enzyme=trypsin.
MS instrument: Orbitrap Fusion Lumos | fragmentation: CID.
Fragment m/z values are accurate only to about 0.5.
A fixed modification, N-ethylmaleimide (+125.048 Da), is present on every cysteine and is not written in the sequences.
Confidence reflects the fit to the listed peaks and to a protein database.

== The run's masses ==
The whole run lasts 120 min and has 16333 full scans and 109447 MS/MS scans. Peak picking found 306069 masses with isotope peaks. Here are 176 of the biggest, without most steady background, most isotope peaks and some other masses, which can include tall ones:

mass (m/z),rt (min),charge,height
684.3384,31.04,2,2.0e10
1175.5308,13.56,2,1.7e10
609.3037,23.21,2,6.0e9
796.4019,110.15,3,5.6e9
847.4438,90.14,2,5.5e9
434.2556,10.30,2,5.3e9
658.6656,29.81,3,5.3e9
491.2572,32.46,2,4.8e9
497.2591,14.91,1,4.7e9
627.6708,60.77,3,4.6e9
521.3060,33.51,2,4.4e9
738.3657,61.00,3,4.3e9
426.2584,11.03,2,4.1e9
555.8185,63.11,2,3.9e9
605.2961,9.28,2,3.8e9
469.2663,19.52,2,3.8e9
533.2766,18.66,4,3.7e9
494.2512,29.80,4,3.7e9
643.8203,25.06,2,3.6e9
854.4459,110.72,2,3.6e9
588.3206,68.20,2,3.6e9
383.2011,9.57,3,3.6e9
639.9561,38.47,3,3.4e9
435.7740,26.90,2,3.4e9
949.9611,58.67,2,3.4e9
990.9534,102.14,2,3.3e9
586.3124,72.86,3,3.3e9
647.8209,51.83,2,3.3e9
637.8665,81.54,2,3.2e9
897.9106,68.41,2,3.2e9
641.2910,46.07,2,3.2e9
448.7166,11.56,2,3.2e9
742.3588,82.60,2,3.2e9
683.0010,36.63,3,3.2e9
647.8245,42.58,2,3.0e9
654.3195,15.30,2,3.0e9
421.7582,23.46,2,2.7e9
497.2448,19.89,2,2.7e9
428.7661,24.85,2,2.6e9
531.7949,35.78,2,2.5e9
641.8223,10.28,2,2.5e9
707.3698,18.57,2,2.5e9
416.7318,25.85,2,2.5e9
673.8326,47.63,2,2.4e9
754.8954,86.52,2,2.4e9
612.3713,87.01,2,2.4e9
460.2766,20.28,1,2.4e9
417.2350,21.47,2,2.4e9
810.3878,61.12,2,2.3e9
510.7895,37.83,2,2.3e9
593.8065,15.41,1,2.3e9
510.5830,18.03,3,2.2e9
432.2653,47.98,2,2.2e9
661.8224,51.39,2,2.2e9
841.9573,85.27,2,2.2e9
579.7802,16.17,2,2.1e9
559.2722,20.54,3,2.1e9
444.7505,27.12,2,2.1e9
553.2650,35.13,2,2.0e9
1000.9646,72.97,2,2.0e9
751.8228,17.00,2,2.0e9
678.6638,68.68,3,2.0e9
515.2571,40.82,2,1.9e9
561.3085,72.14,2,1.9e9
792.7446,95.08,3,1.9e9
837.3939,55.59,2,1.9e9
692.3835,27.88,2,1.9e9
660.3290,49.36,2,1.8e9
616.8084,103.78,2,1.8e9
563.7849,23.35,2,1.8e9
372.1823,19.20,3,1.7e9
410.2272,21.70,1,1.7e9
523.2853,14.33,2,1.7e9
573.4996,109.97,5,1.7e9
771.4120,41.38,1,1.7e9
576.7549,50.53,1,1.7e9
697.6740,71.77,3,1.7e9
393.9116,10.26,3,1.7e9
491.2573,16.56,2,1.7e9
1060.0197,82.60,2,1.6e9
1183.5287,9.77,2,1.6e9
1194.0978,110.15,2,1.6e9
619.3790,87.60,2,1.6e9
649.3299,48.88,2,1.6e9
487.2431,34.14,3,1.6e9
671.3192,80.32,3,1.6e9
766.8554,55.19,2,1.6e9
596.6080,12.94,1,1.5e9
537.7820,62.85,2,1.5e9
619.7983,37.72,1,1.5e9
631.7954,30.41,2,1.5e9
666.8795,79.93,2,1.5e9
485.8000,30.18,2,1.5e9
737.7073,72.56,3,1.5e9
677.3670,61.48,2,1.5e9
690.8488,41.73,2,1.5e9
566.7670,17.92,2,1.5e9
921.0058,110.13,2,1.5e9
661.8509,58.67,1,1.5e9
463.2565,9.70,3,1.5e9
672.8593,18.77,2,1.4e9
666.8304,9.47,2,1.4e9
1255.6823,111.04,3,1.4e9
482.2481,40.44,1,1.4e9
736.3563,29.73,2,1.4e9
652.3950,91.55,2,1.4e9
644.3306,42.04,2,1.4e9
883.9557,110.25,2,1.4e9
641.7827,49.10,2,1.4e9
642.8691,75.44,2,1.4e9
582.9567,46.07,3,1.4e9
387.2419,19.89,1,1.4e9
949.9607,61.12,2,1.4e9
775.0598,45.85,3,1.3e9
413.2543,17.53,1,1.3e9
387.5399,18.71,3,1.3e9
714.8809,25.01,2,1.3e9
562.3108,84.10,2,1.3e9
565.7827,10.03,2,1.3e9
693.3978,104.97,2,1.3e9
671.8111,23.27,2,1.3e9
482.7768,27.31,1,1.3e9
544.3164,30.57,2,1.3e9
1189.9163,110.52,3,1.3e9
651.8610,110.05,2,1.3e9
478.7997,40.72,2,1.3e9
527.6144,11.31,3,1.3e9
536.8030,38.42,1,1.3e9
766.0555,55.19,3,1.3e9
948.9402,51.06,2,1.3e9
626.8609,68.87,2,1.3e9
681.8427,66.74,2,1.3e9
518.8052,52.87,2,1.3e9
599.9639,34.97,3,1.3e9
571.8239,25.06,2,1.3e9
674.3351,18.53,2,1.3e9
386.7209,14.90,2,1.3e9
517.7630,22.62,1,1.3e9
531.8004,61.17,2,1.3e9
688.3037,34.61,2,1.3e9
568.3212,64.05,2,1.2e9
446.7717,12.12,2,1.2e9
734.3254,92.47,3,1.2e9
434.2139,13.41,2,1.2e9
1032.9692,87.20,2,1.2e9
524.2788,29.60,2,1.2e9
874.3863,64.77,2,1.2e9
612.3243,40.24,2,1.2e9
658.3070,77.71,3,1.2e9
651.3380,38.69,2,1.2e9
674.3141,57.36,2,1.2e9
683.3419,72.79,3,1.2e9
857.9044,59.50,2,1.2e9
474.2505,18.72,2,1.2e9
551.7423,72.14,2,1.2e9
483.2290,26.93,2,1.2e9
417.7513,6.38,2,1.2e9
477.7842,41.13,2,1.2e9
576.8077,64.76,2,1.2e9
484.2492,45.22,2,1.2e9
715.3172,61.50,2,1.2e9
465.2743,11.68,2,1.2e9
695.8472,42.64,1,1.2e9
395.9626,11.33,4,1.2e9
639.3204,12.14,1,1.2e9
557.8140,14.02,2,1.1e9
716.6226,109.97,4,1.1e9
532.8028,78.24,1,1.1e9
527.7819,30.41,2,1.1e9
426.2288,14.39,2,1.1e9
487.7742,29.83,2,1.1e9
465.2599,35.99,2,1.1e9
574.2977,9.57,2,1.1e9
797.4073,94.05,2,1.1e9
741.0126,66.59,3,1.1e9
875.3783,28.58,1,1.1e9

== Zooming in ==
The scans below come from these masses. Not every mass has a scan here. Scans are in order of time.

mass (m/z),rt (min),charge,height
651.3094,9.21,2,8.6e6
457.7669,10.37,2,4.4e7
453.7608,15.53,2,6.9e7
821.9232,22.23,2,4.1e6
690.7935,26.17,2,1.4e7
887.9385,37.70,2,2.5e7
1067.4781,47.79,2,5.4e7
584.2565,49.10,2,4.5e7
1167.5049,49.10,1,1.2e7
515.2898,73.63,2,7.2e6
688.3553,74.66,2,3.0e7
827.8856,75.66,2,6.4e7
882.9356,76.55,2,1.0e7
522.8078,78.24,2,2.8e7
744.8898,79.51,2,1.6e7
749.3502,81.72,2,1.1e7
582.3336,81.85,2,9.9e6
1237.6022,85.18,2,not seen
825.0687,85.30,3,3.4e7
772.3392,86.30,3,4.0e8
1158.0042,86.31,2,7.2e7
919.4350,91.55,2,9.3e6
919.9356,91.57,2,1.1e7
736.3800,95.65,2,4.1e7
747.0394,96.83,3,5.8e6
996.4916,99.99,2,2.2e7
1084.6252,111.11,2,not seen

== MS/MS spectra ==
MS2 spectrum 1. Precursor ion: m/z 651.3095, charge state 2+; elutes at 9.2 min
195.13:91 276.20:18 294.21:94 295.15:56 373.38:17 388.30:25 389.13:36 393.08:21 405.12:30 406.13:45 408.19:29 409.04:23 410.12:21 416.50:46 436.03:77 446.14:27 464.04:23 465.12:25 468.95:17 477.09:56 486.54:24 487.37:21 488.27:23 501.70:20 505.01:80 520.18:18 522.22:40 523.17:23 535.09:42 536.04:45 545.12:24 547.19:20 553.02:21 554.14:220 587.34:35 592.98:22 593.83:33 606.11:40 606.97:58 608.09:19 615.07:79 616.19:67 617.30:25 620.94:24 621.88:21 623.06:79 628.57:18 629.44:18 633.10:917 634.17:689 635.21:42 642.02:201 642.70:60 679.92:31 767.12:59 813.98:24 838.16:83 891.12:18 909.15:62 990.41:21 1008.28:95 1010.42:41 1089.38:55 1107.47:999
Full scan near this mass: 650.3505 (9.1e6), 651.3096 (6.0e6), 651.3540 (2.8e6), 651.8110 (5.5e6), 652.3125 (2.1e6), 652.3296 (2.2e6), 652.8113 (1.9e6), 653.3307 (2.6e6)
Possible peptides: {"GHPTAASSPSDFK": "near certain"}
Peak labels: 294.21 = y2 | 592.98 = y5 | 767.12 = y7 | 838.16 = y8 | 909.15 = y9 | 1010.42 = y10 | 1107.47 = y11 | 554.14 = y11²⁺ | 195.13 = b2 | 393.08 = b4 | 464.04 = b5 | 535.09 = b6 | 1008.28 = b11 | 1089.38 = y11-H2O | 990.41 = b11-H2O | 436.03 = a5 | 642.02 = prec-H2O²⁺

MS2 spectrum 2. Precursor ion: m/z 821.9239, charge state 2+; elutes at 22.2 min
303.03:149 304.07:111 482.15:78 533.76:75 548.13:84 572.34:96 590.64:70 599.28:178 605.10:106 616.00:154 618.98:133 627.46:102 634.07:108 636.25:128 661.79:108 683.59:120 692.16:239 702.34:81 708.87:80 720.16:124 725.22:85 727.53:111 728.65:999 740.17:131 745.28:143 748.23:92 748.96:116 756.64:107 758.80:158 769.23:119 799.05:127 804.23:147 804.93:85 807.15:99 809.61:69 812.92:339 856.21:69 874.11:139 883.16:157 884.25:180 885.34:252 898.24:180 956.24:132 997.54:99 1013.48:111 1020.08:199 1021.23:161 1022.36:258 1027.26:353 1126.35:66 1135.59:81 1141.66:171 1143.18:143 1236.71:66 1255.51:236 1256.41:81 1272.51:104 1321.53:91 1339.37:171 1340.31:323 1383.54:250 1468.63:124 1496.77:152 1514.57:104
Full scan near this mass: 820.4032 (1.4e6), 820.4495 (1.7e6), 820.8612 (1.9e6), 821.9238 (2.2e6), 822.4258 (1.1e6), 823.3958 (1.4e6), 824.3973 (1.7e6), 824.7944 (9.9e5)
Possible peptides: {"GEIAELREENNQLK": "near certain"}
Peak labels: 616.00 = y5 | 745.28 = y6 | 874.11 = y7 | 572.34 = y9²⁺ | 1272.51 = y10 | 728.65 = y12²⁺ | 769.23 = b7 | 898.24 = b8 | 1027.26 = b9 | 1255.51 = b11 | 1383.54 = b12 | 1496.77 = b13 | 748.96 = b13²⁺ | 856.21 = y7-H2O | 1126.35 = y9-NH3 | 482.15 = b5-H2O | 812.92 = prec-H2O²⁺ | 1256.41 = b11 iso1

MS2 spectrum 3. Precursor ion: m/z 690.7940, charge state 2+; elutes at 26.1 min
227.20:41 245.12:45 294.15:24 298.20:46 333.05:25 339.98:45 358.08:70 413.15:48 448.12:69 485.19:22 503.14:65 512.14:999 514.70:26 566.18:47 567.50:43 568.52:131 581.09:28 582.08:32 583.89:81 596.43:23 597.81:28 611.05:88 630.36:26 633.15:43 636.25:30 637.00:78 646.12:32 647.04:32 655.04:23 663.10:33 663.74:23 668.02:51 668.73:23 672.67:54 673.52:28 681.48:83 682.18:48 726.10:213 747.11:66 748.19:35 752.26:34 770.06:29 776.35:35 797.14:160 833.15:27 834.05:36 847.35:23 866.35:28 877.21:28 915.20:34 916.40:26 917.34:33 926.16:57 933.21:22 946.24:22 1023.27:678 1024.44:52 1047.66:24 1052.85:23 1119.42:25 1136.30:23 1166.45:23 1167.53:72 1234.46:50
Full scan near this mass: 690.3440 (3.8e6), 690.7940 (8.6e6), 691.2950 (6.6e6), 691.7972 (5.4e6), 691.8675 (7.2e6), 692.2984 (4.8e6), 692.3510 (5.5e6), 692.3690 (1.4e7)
Possible peptides: {"EDLPEADYDADK": "near certain"}
Peak labels: 333.05 = y3 | 448.12 = y4 | 611.05 = y5 | 726.10 = y6 | 797.14 = y7 | 926.16 = y8 | 1023.27 = y9 | 512.14 = y9²⁺ | 1136.30 = y10 | 568.52 = y10²⁺ | 358.08 = b3 | 583.89 = b5 | 655.04 = b6 | 770.06 = b7 | 933.21 = b8 | 339.98 = b3-H2O | 566.18 = b5-H2O | 752.26 = b7-H2O | 915.20 = b8-H2O | 681.48 = prec-H2O²⁺ | 1024.44 = y9 iso1

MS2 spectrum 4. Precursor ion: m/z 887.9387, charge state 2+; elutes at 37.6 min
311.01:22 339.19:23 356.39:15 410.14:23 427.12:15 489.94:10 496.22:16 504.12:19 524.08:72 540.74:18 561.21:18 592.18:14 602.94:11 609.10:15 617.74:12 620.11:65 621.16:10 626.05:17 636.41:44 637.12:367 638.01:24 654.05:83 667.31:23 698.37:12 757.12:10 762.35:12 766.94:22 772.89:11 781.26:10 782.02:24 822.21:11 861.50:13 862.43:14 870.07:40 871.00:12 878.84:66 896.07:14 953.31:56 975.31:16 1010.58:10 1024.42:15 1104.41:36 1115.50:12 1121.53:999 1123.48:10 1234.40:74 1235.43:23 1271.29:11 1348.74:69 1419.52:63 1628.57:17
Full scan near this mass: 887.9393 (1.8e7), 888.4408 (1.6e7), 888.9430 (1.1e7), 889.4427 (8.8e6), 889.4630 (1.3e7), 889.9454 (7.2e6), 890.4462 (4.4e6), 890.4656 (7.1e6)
Possible peptides: {"QNIANLPAGNDYSQAAK": "near certain"}
Peak labels: 667.31 = y6 | 782.02 = y7 | 953.31 = y9 | 1121.53 = y11 | 1234.40 = y12 | 1348.74 = y13 | 1419.52 = y14 | 766.94 = y15²⁺ | 654.05 = b6 | 1104.41 = y11-NH3 | 339.19 = b3-NH3 | 410.14 = b4-NH3 | 524.08 = b5-NH3 | 637.12 = b6-NH3 | 878.84 = prec-H2O²⁺ | 638.01 = b6-NH3 iso1 | 1235.43 = y12 iso1

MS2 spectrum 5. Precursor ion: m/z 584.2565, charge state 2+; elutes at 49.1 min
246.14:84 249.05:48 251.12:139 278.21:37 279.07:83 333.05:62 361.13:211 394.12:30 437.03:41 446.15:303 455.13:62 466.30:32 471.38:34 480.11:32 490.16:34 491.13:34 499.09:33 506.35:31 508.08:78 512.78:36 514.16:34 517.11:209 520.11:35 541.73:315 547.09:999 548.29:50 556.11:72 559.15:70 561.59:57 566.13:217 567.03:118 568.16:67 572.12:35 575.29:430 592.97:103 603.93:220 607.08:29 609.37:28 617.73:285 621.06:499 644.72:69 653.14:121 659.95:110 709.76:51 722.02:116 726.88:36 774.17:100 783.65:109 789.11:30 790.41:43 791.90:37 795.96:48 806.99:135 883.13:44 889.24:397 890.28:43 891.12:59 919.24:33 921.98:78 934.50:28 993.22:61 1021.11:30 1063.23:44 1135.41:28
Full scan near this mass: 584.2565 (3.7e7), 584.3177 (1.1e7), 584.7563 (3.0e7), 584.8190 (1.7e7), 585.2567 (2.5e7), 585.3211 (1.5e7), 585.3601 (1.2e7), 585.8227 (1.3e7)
Possible peptides: {"DYDNIWDAR": "near certain"}
Peak labels: 246.14 = y2 | 361.13 = y3 | 547.09 = y4 | 659.95 = y5 | 774.17 = y6 | 889.24 = y7 | 279.07 = b2 | 394.12 = b3 | 508.08 = b4 | 621.06 = b5 | 806.99 = b6 | 993.22 = b8 | 491.13 = b4-NH3 | 603.93 = b5-NH3 | 789.11 = b6-H2O | 251.12 = a2 | 575.29 = prec-H2O²⁺ | 548.29 = y4 iso1 | 890.28 = y7 iso1

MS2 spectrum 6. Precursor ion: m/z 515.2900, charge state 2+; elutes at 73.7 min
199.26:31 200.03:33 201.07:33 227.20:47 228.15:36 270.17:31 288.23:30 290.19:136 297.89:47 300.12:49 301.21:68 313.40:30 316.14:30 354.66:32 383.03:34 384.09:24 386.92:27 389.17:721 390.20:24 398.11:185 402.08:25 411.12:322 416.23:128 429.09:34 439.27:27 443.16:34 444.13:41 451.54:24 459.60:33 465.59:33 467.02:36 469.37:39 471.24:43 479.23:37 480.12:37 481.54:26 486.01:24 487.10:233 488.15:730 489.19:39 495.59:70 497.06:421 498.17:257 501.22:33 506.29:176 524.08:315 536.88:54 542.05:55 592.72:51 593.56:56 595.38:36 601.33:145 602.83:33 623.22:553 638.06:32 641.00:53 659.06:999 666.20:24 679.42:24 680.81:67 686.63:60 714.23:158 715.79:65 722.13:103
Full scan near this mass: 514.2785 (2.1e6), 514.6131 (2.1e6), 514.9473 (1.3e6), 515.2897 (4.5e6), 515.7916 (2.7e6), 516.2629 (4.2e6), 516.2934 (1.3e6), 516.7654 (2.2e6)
Possible peptides: {"EWLLVVDR": "likely"}
Peak labels: 290.19 = y2 | 389.17 = y3 | 488.15 = y4 | 601.33 = y5 | 714.23 = y6 | 316.14 = b2 | 429.09 = b3 | 542.05 = b4 | 411.12 = b3-H2O | 524.08 = b4-H2O | 623.22 = b5-H2O | 722.13 = b6-H2O | 506.29 = prec-H2O²⁺ | 390.20 = y3 iso1 | 489.19 = y4 iso1

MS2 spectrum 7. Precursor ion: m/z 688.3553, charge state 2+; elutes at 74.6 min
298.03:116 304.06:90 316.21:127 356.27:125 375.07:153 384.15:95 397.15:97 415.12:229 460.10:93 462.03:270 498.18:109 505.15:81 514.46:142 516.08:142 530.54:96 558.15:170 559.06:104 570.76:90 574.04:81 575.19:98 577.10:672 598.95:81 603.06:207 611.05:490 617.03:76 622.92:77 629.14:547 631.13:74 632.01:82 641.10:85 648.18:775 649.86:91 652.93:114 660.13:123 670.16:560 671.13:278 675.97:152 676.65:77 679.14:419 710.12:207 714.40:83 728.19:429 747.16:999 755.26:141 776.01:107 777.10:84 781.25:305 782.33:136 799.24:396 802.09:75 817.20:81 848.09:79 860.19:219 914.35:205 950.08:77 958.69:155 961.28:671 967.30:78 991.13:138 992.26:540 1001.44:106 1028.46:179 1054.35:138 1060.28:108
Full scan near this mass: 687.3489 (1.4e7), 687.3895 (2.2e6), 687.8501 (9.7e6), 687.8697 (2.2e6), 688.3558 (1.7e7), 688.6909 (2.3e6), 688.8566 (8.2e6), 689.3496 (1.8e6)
Possible peptides: {"DSLVTIVADSAER": "near certain"}
Peak labels: 304.06 = y2 | 375.07 = y3 | 462.03 = y4 | 577.10 = y5 | 648.18 = y6 | 747.16 = y7 | 860.19 = y8 | 961.28 = y9 | 1060.28 = y10 | 415.12 = b4 | 516.08 = b5 | 629.14 = b6 | 728.19 = b7 | 799.24 = b8 | 914.35 = b9 | 1001.44 = b10 | 631.13 = y6-NH3 | 298.03 = b3-H2O | 781.25 = b8-H2O | 1054.35 = b11-H2O | 679.14 = prec-H2O²⁺ | 782.33 = b8-H2O iso1

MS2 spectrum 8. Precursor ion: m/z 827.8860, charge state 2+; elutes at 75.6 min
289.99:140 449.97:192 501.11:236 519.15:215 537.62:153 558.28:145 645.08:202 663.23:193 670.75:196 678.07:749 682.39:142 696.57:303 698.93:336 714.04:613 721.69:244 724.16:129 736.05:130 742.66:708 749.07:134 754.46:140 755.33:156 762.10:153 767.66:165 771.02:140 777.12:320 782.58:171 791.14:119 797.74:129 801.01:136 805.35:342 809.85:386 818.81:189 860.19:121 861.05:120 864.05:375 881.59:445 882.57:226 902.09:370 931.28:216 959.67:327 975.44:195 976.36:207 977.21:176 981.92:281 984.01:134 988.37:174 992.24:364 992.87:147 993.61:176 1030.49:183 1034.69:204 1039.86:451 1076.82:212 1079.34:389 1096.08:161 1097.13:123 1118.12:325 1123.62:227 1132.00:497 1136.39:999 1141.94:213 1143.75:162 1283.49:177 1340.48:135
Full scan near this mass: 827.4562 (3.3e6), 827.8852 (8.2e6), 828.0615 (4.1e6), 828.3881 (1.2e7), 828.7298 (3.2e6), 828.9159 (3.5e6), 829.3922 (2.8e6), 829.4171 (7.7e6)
Possible peptides: {"GLSGGFGSQSVCGAFR": "near certain"}
Peak labels: 449.97 = y4 | 678.07 = y5 | 777.12 = y6 | 864.05 = y7 | 992.24 = y8 | 1079.34 = y9 | 1136.39 = y10 | 1283.49 = y11 | 1340.48 = y12 | 670.75 = y12²⁺ | 698.93 = y13²⁺ | 742.66 = y14²⁺ | 519.15 = b6 | 663.23 = b8 | 791.14 = b9 | 501.11 = b6-H2O | 645.08 = b8-H2O | 860.19 = b10-H2O | 818.81 = prec-H2O²⁺

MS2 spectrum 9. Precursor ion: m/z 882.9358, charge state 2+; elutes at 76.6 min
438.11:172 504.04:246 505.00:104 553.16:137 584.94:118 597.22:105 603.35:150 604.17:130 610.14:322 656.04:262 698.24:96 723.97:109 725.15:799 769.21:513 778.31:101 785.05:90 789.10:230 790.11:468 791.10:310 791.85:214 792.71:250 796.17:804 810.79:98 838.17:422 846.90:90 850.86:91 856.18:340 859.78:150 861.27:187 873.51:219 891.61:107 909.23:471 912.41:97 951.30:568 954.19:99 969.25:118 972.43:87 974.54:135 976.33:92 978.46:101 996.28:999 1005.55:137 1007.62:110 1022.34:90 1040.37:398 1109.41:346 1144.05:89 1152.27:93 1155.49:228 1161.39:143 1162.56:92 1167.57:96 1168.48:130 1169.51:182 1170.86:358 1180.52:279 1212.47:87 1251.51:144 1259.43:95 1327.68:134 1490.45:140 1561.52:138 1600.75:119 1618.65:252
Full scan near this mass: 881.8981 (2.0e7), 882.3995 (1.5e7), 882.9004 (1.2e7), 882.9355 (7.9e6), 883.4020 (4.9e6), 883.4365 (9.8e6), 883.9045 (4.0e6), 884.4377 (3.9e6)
Possible peptides: {"AEAELAALSLADGDYQK": "near certain"}
Peak labels: 438.11 = y3 | 553.16 = y4 | 610.14 = y5 | 725.15 = y6 | 796.17 = y7 | 909.23 = y8 | 996.28 = y9 | 1109.41 = y10 | 1180.52 = y11 | 1251.51 = y12 | 656.04 = b7 | 769.21 = b8 | 856.18 = b9 | 969.25 = b10 | 1040.37 = b11 | 1155.49 = b12 | 1212.47 = b13 | 1490.45 = b15 | 1618.65 = b16 | 951.30 = b10-H2O | 1022.34 = b11-H2O | 838.17 = b9-H2O or y16-H2O²⁺

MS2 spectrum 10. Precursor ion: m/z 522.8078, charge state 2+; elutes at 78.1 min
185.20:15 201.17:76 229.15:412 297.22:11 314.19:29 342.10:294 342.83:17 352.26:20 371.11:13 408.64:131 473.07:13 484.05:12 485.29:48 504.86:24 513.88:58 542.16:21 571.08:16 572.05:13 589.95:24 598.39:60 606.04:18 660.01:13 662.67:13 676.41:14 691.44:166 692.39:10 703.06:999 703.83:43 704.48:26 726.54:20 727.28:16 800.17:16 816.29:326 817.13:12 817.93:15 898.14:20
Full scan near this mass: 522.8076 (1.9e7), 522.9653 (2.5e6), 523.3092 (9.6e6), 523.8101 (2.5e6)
Possible peptides: {"VEIPGFAALK": "near certain"}
Peak labels: 703.06 = y7 | 352.26 = y7²⁺ | 816.29 = y8 | 408.64 = y8²⁺ | 229.15 = b2 | 342.10 = b3 | 201.17 = a2 | 513.88 = prec-H2O²⁺ | 817.13 = y8 iso1

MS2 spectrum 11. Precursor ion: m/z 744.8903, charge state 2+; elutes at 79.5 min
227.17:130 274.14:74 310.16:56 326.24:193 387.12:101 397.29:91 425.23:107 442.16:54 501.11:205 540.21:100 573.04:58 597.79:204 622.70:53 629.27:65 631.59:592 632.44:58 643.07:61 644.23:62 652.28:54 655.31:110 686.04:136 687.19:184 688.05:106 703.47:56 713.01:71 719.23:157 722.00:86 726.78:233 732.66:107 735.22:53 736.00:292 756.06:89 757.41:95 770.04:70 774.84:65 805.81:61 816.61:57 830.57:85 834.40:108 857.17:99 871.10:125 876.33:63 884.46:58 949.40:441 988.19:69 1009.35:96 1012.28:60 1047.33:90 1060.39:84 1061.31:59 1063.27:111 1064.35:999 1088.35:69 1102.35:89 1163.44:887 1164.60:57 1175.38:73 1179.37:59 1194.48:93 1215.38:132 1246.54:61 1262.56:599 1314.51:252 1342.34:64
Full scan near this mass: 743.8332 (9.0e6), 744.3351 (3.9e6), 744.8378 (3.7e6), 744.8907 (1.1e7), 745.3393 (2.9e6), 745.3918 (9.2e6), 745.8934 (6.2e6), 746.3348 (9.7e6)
Possible peptides: {"ILVVDDDSMNLVR": "near certain"}
Peak labels: 274.14 = y2 | 387.12 = y3 | 501.11 = y4 | 719.23 = y6 | 834.40 = y7 | 949.40 = y8 | 1064.35 = y9 | 1163.44 = y10 | 1262.56 = y11 | 631.59 = y11²⁺ | 227.17 = b2 | 326.24 = b3 | 425.23 = b4 | 540.21 = b5 | 655.31 = b6 | 857.17 = b8 | 988.19 = b9 | 1102.35 = b10 | 1215.38 = b11 | 1314.51 = b12 | 1047.33 = y9-NH3 | 397.29 = a4 | 736.00 = prec-H2O²⁺ | 1164.60 = y10 iso1

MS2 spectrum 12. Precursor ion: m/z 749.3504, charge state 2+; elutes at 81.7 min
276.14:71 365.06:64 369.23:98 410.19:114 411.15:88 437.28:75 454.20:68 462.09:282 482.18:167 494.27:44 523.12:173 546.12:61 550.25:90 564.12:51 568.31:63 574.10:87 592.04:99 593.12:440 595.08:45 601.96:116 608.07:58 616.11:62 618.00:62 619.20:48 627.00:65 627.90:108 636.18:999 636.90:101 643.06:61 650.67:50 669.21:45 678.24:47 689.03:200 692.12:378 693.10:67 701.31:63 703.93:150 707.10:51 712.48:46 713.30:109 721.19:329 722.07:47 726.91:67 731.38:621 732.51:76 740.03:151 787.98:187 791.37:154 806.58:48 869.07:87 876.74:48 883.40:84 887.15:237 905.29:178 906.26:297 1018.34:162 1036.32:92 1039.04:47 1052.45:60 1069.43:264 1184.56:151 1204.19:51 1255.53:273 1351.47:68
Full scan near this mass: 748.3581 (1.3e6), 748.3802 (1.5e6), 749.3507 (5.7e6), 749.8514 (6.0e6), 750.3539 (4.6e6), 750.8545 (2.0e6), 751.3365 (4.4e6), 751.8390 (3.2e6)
Possible peptides: {"ELADYDVVMWEK": "near certain"}
Peak labels: 276.14 = y2 | 462.09 = y3 | 593.12 = y4 | 692.12 = y5 | 791.37 = y6 | 906.26 = y7 | 1069.43 = y8 | 1184.56 = y9 | 1255.53 = y10 | 592.04 = b5 | 707.10 = b6 | 905.29 = b8 | 1036.32 = b9 | 1052.45 = y8-NH3 | 574.10 = b5-H2O | 689.03 = b6-H2O | 887.15 = b8-H2O | 1018.34 = b9-H2O | 564.12 = a5 | 740.03 = prec-H2O²⁺ | 693.10 = y5 iso1

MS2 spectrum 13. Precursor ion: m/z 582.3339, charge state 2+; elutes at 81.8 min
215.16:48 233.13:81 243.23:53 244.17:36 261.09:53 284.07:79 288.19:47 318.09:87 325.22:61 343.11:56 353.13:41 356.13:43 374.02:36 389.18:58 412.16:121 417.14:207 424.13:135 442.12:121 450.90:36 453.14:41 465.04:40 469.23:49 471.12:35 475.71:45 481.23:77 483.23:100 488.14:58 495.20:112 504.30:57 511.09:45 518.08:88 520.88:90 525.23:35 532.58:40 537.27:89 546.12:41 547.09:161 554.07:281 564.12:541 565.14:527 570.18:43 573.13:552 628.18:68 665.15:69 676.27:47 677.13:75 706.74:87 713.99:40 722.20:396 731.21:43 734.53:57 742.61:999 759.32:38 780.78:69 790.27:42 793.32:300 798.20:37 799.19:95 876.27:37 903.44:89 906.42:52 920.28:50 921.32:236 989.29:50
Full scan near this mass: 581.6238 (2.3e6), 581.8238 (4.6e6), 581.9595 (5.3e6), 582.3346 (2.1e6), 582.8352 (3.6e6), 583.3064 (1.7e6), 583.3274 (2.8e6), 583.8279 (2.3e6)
Possible peptides: {"VGTIAGFMVIR": "near certain"}
Peak labels: 288.19 = y2 | 518.08 = y4 | 665.15 = y5 | 722.20 = y6 | 793.32 = y7 | 906.42 = y8 | 442.12 = b5 | 876.27 = b9 | 353.13 = b4-H2O | 424.13 = b5-H2O | 481.23 = b6-H2O | 628.18 = b7-H2O | 759.32 = b8-H2O | 343.11 = a4 | 573.13 = prec-H2O²⁺

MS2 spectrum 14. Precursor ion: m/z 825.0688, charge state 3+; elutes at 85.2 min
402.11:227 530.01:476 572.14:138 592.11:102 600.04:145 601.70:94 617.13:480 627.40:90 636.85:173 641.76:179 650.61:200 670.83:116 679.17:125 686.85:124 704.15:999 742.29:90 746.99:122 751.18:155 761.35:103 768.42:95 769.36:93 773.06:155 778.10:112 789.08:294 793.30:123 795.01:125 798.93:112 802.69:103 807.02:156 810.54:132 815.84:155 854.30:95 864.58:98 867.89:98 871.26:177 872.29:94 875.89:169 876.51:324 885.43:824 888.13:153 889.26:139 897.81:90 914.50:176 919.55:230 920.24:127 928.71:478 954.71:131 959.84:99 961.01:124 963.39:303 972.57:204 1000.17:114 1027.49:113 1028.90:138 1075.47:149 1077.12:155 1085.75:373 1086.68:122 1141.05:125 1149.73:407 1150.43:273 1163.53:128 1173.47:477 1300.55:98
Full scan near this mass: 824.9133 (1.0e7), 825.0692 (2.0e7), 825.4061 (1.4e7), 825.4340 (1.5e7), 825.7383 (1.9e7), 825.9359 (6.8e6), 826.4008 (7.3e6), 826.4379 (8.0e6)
Possible peptides: {"FLHDPSATQGFVGCALSSNIQR": "near certain"}
Peak labels: 530.01 = y4 | 617.13 = y5 | 704.15 = y6 | 888.13 = y8 | 1173.47 = y10 | 636.85 = y11²⁺ | 802.69 = y14²⁺ | 1163.53 = y21²⁺ | 1300.55 = b12 | 650.61 = b12²⁺ | 793.30 = b14²⁺ | 885.43 = b16²⁺ | 928.71 = b17²⁺ | 1085.75 = b20²⁺ | 1149.73 = b21²⁺ | 871.26 = y8-NH3 | 641.76 = b12-H2O²⁺ | 876.51 = b16-H2O²⁺ | 963.39 = b18-H2O²⁺ | 1141.05 = b21-H2O²⁺ | 592.11 = b5-H2O or b11-H2O²⁺ | 679.17 = b13²⁺ or b6-H2O | 872.29 = y8-NH3 iso1

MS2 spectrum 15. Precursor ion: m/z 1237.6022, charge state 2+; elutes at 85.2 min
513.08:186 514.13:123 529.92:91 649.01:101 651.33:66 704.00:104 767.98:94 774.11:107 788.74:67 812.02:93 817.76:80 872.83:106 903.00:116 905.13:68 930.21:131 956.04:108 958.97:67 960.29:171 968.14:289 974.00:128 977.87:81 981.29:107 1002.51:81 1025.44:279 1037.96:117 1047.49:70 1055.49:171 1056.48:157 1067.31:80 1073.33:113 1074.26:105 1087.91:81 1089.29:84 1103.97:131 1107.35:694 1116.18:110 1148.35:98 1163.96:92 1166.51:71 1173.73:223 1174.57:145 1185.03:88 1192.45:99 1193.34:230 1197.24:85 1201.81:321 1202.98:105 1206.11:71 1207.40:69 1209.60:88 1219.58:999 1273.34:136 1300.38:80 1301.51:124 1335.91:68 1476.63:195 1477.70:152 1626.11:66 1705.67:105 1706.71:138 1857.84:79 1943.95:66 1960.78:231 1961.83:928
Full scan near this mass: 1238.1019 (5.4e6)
Possible peptides: {"FLHDPSATQGFVGCALSSNIQR with an M+1 precursor": "likely", "FLHDPSATQ[Deamidated]GFVGCALSSNIQR": "long shot"}
A deamidated peptide is hard to tell from a heavier isotope of the unmodified one.
Peak labels for the leading candidate: 1173.73 = y10 | 1476.63 = y13 | 1705.67 = y15 | 1960.78 = y18 | 981.29 = y18²⁺ | 1107.35 = y20²⁺ | 513.08 = b4 | 1201.81 = b11 | 1300.38 = b12 | 1174.57 = y10 iso1 | 1202.98 = b11 iso1 | 1477.70 = y13 iso1 | 1706.71 = y15 iso1

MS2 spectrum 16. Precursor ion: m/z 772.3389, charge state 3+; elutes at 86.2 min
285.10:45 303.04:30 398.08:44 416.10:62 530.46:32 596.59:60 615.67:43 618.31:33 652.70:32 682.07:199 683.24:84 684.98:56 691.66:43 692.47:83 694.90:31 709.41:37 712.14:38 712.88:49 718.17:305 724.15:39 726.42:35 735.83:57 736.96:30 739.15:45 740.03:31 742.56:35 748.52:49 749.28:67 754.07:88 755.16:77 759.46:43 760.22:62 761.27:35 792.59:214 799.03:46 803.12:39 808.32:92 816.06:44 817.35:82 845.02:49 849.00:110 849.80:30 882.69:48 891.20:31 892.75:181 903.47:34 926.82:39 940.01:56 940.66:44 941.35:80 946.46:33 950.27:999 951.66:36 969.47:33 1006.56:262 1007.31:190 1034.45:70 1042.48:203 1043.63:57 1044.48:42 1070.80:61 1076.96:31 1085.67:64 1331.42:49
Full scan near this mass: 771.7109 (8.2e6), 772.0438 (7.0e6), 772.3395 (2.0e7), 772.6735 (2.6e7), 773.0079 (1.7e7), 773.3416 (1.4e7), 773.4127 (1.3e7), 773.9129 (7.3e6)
Possible peptides: {"SGSAIDSISLHWDTYPSHCN": "near certain"}
Peak labels: 682.07 = y5 | 946.46 = y7 | 749.28 = y11²⁺ | 792.59 = y12²⁺ | 892.75 = y14²⁺ | 950.27 = y15²⁺ | 1042.48 = y17²⁺ | 303.04 = b4 | 416.10 = b5 | 618.31 = b7 | 735.83 = b14²⁺ | 817.35 = b15²⁺ | 941.35 = y15-H2O²⁺ | 285.10 = b4-H2O | 808.32 = b15-H2O²⁺ | 683.24 = y5 iso1

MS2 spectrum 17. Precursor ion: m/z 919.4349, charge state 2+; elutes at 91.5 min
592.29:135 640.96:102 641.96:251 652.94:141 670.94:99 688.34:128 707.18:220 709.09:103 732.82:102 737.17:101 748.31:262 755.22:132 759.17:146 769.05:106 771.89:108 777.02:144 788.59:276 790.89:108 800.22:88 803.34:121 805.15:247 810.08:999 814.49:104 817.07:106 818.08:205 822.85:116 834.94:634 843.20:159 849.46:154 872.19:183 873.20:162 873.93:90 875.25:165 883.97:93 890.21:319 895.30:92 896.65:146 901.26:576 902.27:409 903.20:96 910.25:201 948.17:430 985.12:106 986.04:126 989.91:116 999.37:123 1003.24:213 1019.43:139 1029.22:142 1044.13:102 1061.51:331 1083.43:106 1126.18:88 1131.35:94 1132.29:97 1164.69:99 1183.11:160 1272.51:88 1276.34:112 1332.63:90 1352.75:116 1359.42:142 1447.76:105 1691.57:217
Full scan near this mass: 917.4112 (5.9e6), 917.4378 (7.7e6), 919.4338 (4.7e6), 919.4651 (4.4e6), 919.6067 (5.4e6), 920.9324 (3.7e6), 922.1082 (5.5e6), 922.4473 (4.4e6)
Possible peptides: {"ENFDEAALIQDIM[Oxidation]ANK": "near certain"}
Peak labels: 592.29 = y5 | 707.18 = y6 | 834.94 = y7 | 948.17 = y8 | 1061.51 = y9 | 1132.29 = y10 | 1332.63 = y12 | 1447.76 = y13 | 777.02 = b7 | 890.21 = b8 | 1003.24 = b9 | 1131.35 = b10 | 1359.42 = b12 | 1691.57 = b15 | 759.17 = b7-H2O | 872.19 = b8-H2O | 985.12 = b9-H2O | 910.25 = prec-H2O²⁺

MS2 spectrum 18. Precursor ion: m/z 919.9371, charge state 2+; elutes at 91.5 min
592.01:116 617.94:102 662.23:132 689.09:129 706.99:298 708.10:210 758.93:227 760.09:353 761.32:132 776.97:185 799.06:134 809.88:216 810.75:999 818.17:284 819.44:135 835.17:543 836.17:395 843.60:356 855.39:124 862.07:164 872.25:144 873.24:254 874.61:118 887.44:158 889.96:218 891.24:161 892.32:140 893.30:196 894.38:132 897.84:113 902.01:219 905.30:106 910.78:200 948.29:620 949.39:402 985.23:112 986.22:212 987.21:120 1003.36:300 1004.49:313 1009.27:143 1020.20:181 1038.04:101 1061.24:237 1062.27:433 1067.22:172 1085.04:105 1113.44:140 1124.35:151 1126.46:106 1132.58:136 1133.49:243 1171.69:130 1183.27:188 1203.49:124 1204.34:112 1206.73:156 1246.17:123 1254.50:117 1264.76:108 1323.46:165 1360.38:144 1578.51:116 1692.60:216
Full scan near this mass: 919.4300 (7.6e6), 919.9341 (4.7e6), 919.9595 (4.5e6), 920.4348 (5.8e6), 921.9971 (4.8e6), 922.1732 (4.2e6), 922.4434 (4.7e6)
Possible peptides: {"ENFDEAALIQDIM[Oxidation]ANK with an M+1 precursor": "very likely"}
Peak labels: 592.01 = y5 | 706.99 = y6 | 835.17 = y7 | 948.29 = y8 | 1061.24 = y9 | 1132.58 = y10 | 1203.49 = y11 | 776.97 = b7 | 889.96 = b8 | 1003.36 = b9 | 1246.17 = b11 | 818.17 = y7-NH3 | 617.94 = b5-NH3 | 758.93 = b7-H2O | 760.09 = b7-NH3 | 872.25 = b8-H2O | 985.23 = b9-H2O | 986.22 = b9-NH3 | 689.09 = b6-NH3 or y6-H2O | 949.39 = y8 iso1 | 987.21 = b9-NH3 iso1 | 1204.34 = y11 iso1

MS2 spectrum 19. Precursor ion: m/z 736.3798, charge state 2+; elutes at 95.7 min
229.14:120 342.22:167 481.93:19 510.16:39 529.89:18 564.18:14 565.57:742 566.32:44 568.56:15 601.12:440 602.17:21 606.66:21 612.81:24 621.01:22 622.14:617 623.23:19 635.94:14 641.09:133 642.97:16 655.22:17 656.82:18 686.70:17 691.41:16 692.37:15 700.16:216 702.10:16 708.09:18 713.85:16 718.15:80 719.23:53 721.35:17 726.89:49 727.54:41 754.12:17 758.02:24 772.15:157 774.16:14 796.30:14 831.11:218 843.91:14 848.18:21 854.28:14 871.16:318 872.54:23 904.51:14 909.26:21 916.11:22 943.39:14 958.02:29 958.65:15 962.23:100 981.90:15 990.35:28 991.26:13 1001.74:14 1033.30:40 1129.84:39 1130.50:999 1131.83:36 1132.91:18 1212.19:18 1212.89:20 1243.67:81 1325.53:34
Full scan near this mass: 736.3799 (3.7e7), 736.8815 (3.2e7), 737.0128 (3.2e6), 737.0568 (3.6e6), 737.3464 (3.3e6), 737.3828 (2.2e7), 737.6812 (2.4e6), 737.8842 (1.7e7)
Possible peptides: {"VELPAMMVPDEIK": "near certain"}
Peak labels: 601.12 = y5 | 700.16 = y6 | 831.11 = y7 | 962.23 = y8 | 1033.30 = y9 | 1130.50 = y10 | 565.57 = y10²⁺ | 1243.67 = y11 | 622.14 = y11²⁺ | 229.14 = b2 | 510.16 = b5 | 641.09 = b6 | 772.15 = b7 | 871.16 = b8 | 1325.53 = b12 | 602.17 = y5 iso1

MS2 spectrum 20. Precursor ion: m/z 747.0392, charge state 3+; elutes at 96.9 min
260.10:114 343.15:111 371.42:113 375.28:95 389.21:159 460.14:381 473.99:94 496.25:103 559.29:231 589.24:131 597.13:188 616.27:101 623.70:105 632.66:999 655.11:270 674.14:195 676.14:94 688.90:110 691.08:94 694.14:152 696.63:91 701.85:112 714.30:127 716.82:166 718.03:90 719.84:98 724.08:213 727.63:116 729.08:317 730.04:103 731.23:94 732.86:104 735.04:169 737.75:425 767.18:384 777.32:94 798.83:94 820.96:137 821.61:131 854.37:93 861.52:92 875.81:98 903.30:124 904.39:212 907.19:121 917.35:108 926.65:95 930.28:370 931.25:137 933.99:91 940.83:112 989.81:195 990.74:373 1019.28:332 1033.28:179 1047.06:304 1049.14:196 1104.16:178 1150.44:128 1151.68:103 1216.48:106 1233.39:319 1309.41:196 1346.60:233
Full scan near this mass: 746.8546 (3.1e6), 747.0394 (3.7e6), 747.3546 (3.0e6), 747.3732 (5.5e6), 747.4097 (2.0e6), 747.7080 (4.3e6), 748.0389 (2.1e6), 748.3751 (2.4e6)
Possible peptides: {"RPSVAYFCMEYGLTHVLK": "near certain"}
Peak labels: 260.10 = y2 | 496.25 = y4 | 597.13 = y5 | 767.18 = y7 | 930.28 = y8 | 674.14 = b6 | 1049.14 = b8 | 1309.41 = b10 | 655.11 = b10²⁺ | 821.61 = b13²⁺ | 990.74 = b16²⁺ | 1047.06 = b17²⁺ | 727.63 = b11-H2O²⁺ | 940.83 = b15²⁺ or y15-H2O²⁺ | 931.25 = y8 iso1

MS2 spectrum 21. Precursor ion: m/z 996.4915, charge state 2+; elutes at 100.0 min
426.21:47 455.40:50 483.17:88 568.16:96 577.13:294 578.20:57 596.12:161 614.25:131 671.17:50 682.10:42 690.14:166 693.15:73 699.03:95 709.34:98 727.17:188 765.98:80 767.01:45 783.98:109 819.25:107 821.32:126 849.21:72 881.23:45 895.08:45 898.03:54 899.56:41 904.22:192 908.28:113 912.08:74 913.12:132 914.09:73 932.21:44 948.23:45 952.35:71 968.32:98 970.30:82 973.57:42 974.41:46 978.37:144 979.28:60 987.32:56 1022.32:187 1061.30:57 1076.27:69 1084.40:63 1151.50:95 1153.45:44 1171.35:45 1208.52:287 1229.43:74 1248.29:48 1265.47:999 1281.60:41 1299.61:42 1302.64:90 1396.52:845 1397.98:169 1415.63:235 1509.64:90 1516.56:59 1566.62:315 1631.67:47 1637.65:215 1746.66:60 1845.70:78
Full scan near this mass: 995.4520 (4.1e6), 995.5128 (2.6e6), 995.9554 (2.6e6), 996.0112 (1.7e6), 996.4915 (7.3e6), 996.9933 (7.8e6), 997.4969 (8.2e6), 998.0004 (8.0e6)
Possible peptides: {"AIGIAGIMGGENSMITDDVK": "near certain"}
Peak labels: 577.13 = y5 | 690.14 = y6 | 821.32 = y7 | 908.28 = y8 | 1022.32 = y9 | 1151.50 = y10 | 1208.52 = y11 | 1265.47 = y12 | 1396.52 = y13 | 699.03 = y13²⁺ | 1509.64 = y14 | 1566.62 = y15 | 783.98 = y15²⁺ | 1637.65 = y16 | 819.25 = y16²⁺ | 904.22 = y18²⁺ | 426.21 = b5 | 483.17 = b6 | 596.12 = b7 | 727.17 = b8 | 970.30 = b11 | 1084.40 = b12 | 1171.35 = b13 | 1302.64 = b14 | 1415.63 = b15 | 1516.56 = b16 | 1631.67 = b17 | 1746.66 = b18 | 1845.70 = b19 | 709.34 = b8-H2O | 952.35 = b11-H2O | 1153.45 = b13-H2O | 568.16 = a7 | 987.32 = prec-H2O²⁺

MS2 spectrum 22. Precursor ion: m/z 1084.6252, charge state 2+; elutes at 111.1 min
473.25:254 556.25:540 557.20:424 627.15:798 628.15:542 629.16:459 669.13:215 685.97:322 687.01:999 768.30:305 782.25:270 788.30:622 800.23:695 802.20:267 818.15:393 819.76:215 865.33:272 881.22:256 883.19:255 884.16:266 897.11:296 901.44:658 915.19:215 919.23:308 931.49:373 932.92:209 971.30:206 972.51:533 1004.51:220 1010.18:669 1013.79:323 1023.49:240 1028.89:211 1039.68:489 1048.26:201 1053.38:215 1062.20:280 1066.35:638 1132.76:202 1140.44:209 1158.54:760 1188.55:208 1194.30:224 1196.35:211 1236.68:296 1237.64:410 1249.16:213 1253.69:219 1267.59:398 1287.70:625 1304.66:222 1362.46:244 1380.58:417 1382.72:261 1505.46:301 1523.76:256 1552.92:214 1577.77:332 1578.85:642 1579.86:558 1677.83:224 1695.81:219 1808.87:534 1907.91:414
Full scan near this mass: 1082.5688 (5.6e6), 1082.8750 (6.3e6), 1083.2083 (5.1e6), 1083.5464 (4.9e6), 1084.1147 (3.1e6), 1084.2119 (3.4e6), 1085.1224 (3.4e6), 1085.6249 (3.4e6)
Possible peptides: {"LLIIAEDIEGEALTTLIVNK": "near certain"}
Peak labels: 473.25 = y4 | 788.30 = y7 | 901.44 = y8 | 972.51 = y9 | 1158.54 = y11 | 1287.70 = y12 | 915.19 = y17²⁺ | 971.30 = y18²⁺ | 768.30 = b7 | 1267.59 = b12 | 1380.58 = b13 | 1695.81 = b16 | 1808.87 = b17 | 1907.91 = b18 | 1140.44 = y11-H2O | 1382.72 = y13-H2O | 1677.83 = b16-H2O

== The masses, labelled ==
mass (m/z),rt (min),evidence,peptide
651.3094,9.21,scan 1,GHPTAASSPSDFK
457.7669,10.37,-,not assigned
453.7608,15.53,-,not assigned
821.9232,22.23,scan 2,GEIAELREENNQLK
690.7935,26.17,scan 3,EDLPEADYDADK
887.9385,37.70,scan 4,QNIANLPAGNDYSQAAK
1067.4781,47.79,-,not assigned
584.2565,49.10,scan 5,DYDNIWDAR
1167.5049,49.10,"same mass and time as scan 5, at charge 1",DYDNIWDAR
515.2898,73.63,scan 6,EWLLVVDR (uncertain)
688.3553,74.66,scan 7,DSLVTIVADSAER
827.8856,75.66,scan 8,GLSGGFGSQSVCGAFR
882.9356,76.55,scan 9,AEAELAALSLADGDYQK
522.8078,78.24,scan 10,VEIPGFAALK
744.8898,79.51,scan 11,ILVVDDDSMNLVR
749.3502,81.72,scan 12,ELADYDVVMWEK
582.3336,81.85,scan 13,VGTIAGFMVIR
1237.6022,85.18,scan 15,FLHDPSATQGFVGCALSSNIQR with an M+1 precursor (uncertain)
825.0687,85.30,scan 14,FLHDPSATQGFVGCALSSNIQR
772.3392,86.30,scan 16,SGSAIDSISLHWDTYPSHCN
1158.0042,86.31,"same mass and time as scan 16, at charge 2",SGSAIDSISLHWDTYPSHCN
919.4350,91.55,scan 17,ENFDEAALIQDIM[Oxidation]ANK
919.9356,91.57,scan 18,ENFDEAALIQDIM[Oxidation]ANK with an M+1 precursor
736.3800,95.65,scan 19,VELPAMMVPDEIK
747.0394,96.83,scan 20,RPSVAYFCMEYGLTHVLK
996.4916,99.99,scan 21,AIGIAGIMGGENSMITDDVK
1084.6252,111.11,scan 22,LLIIAEDIEGEALTTLIVNK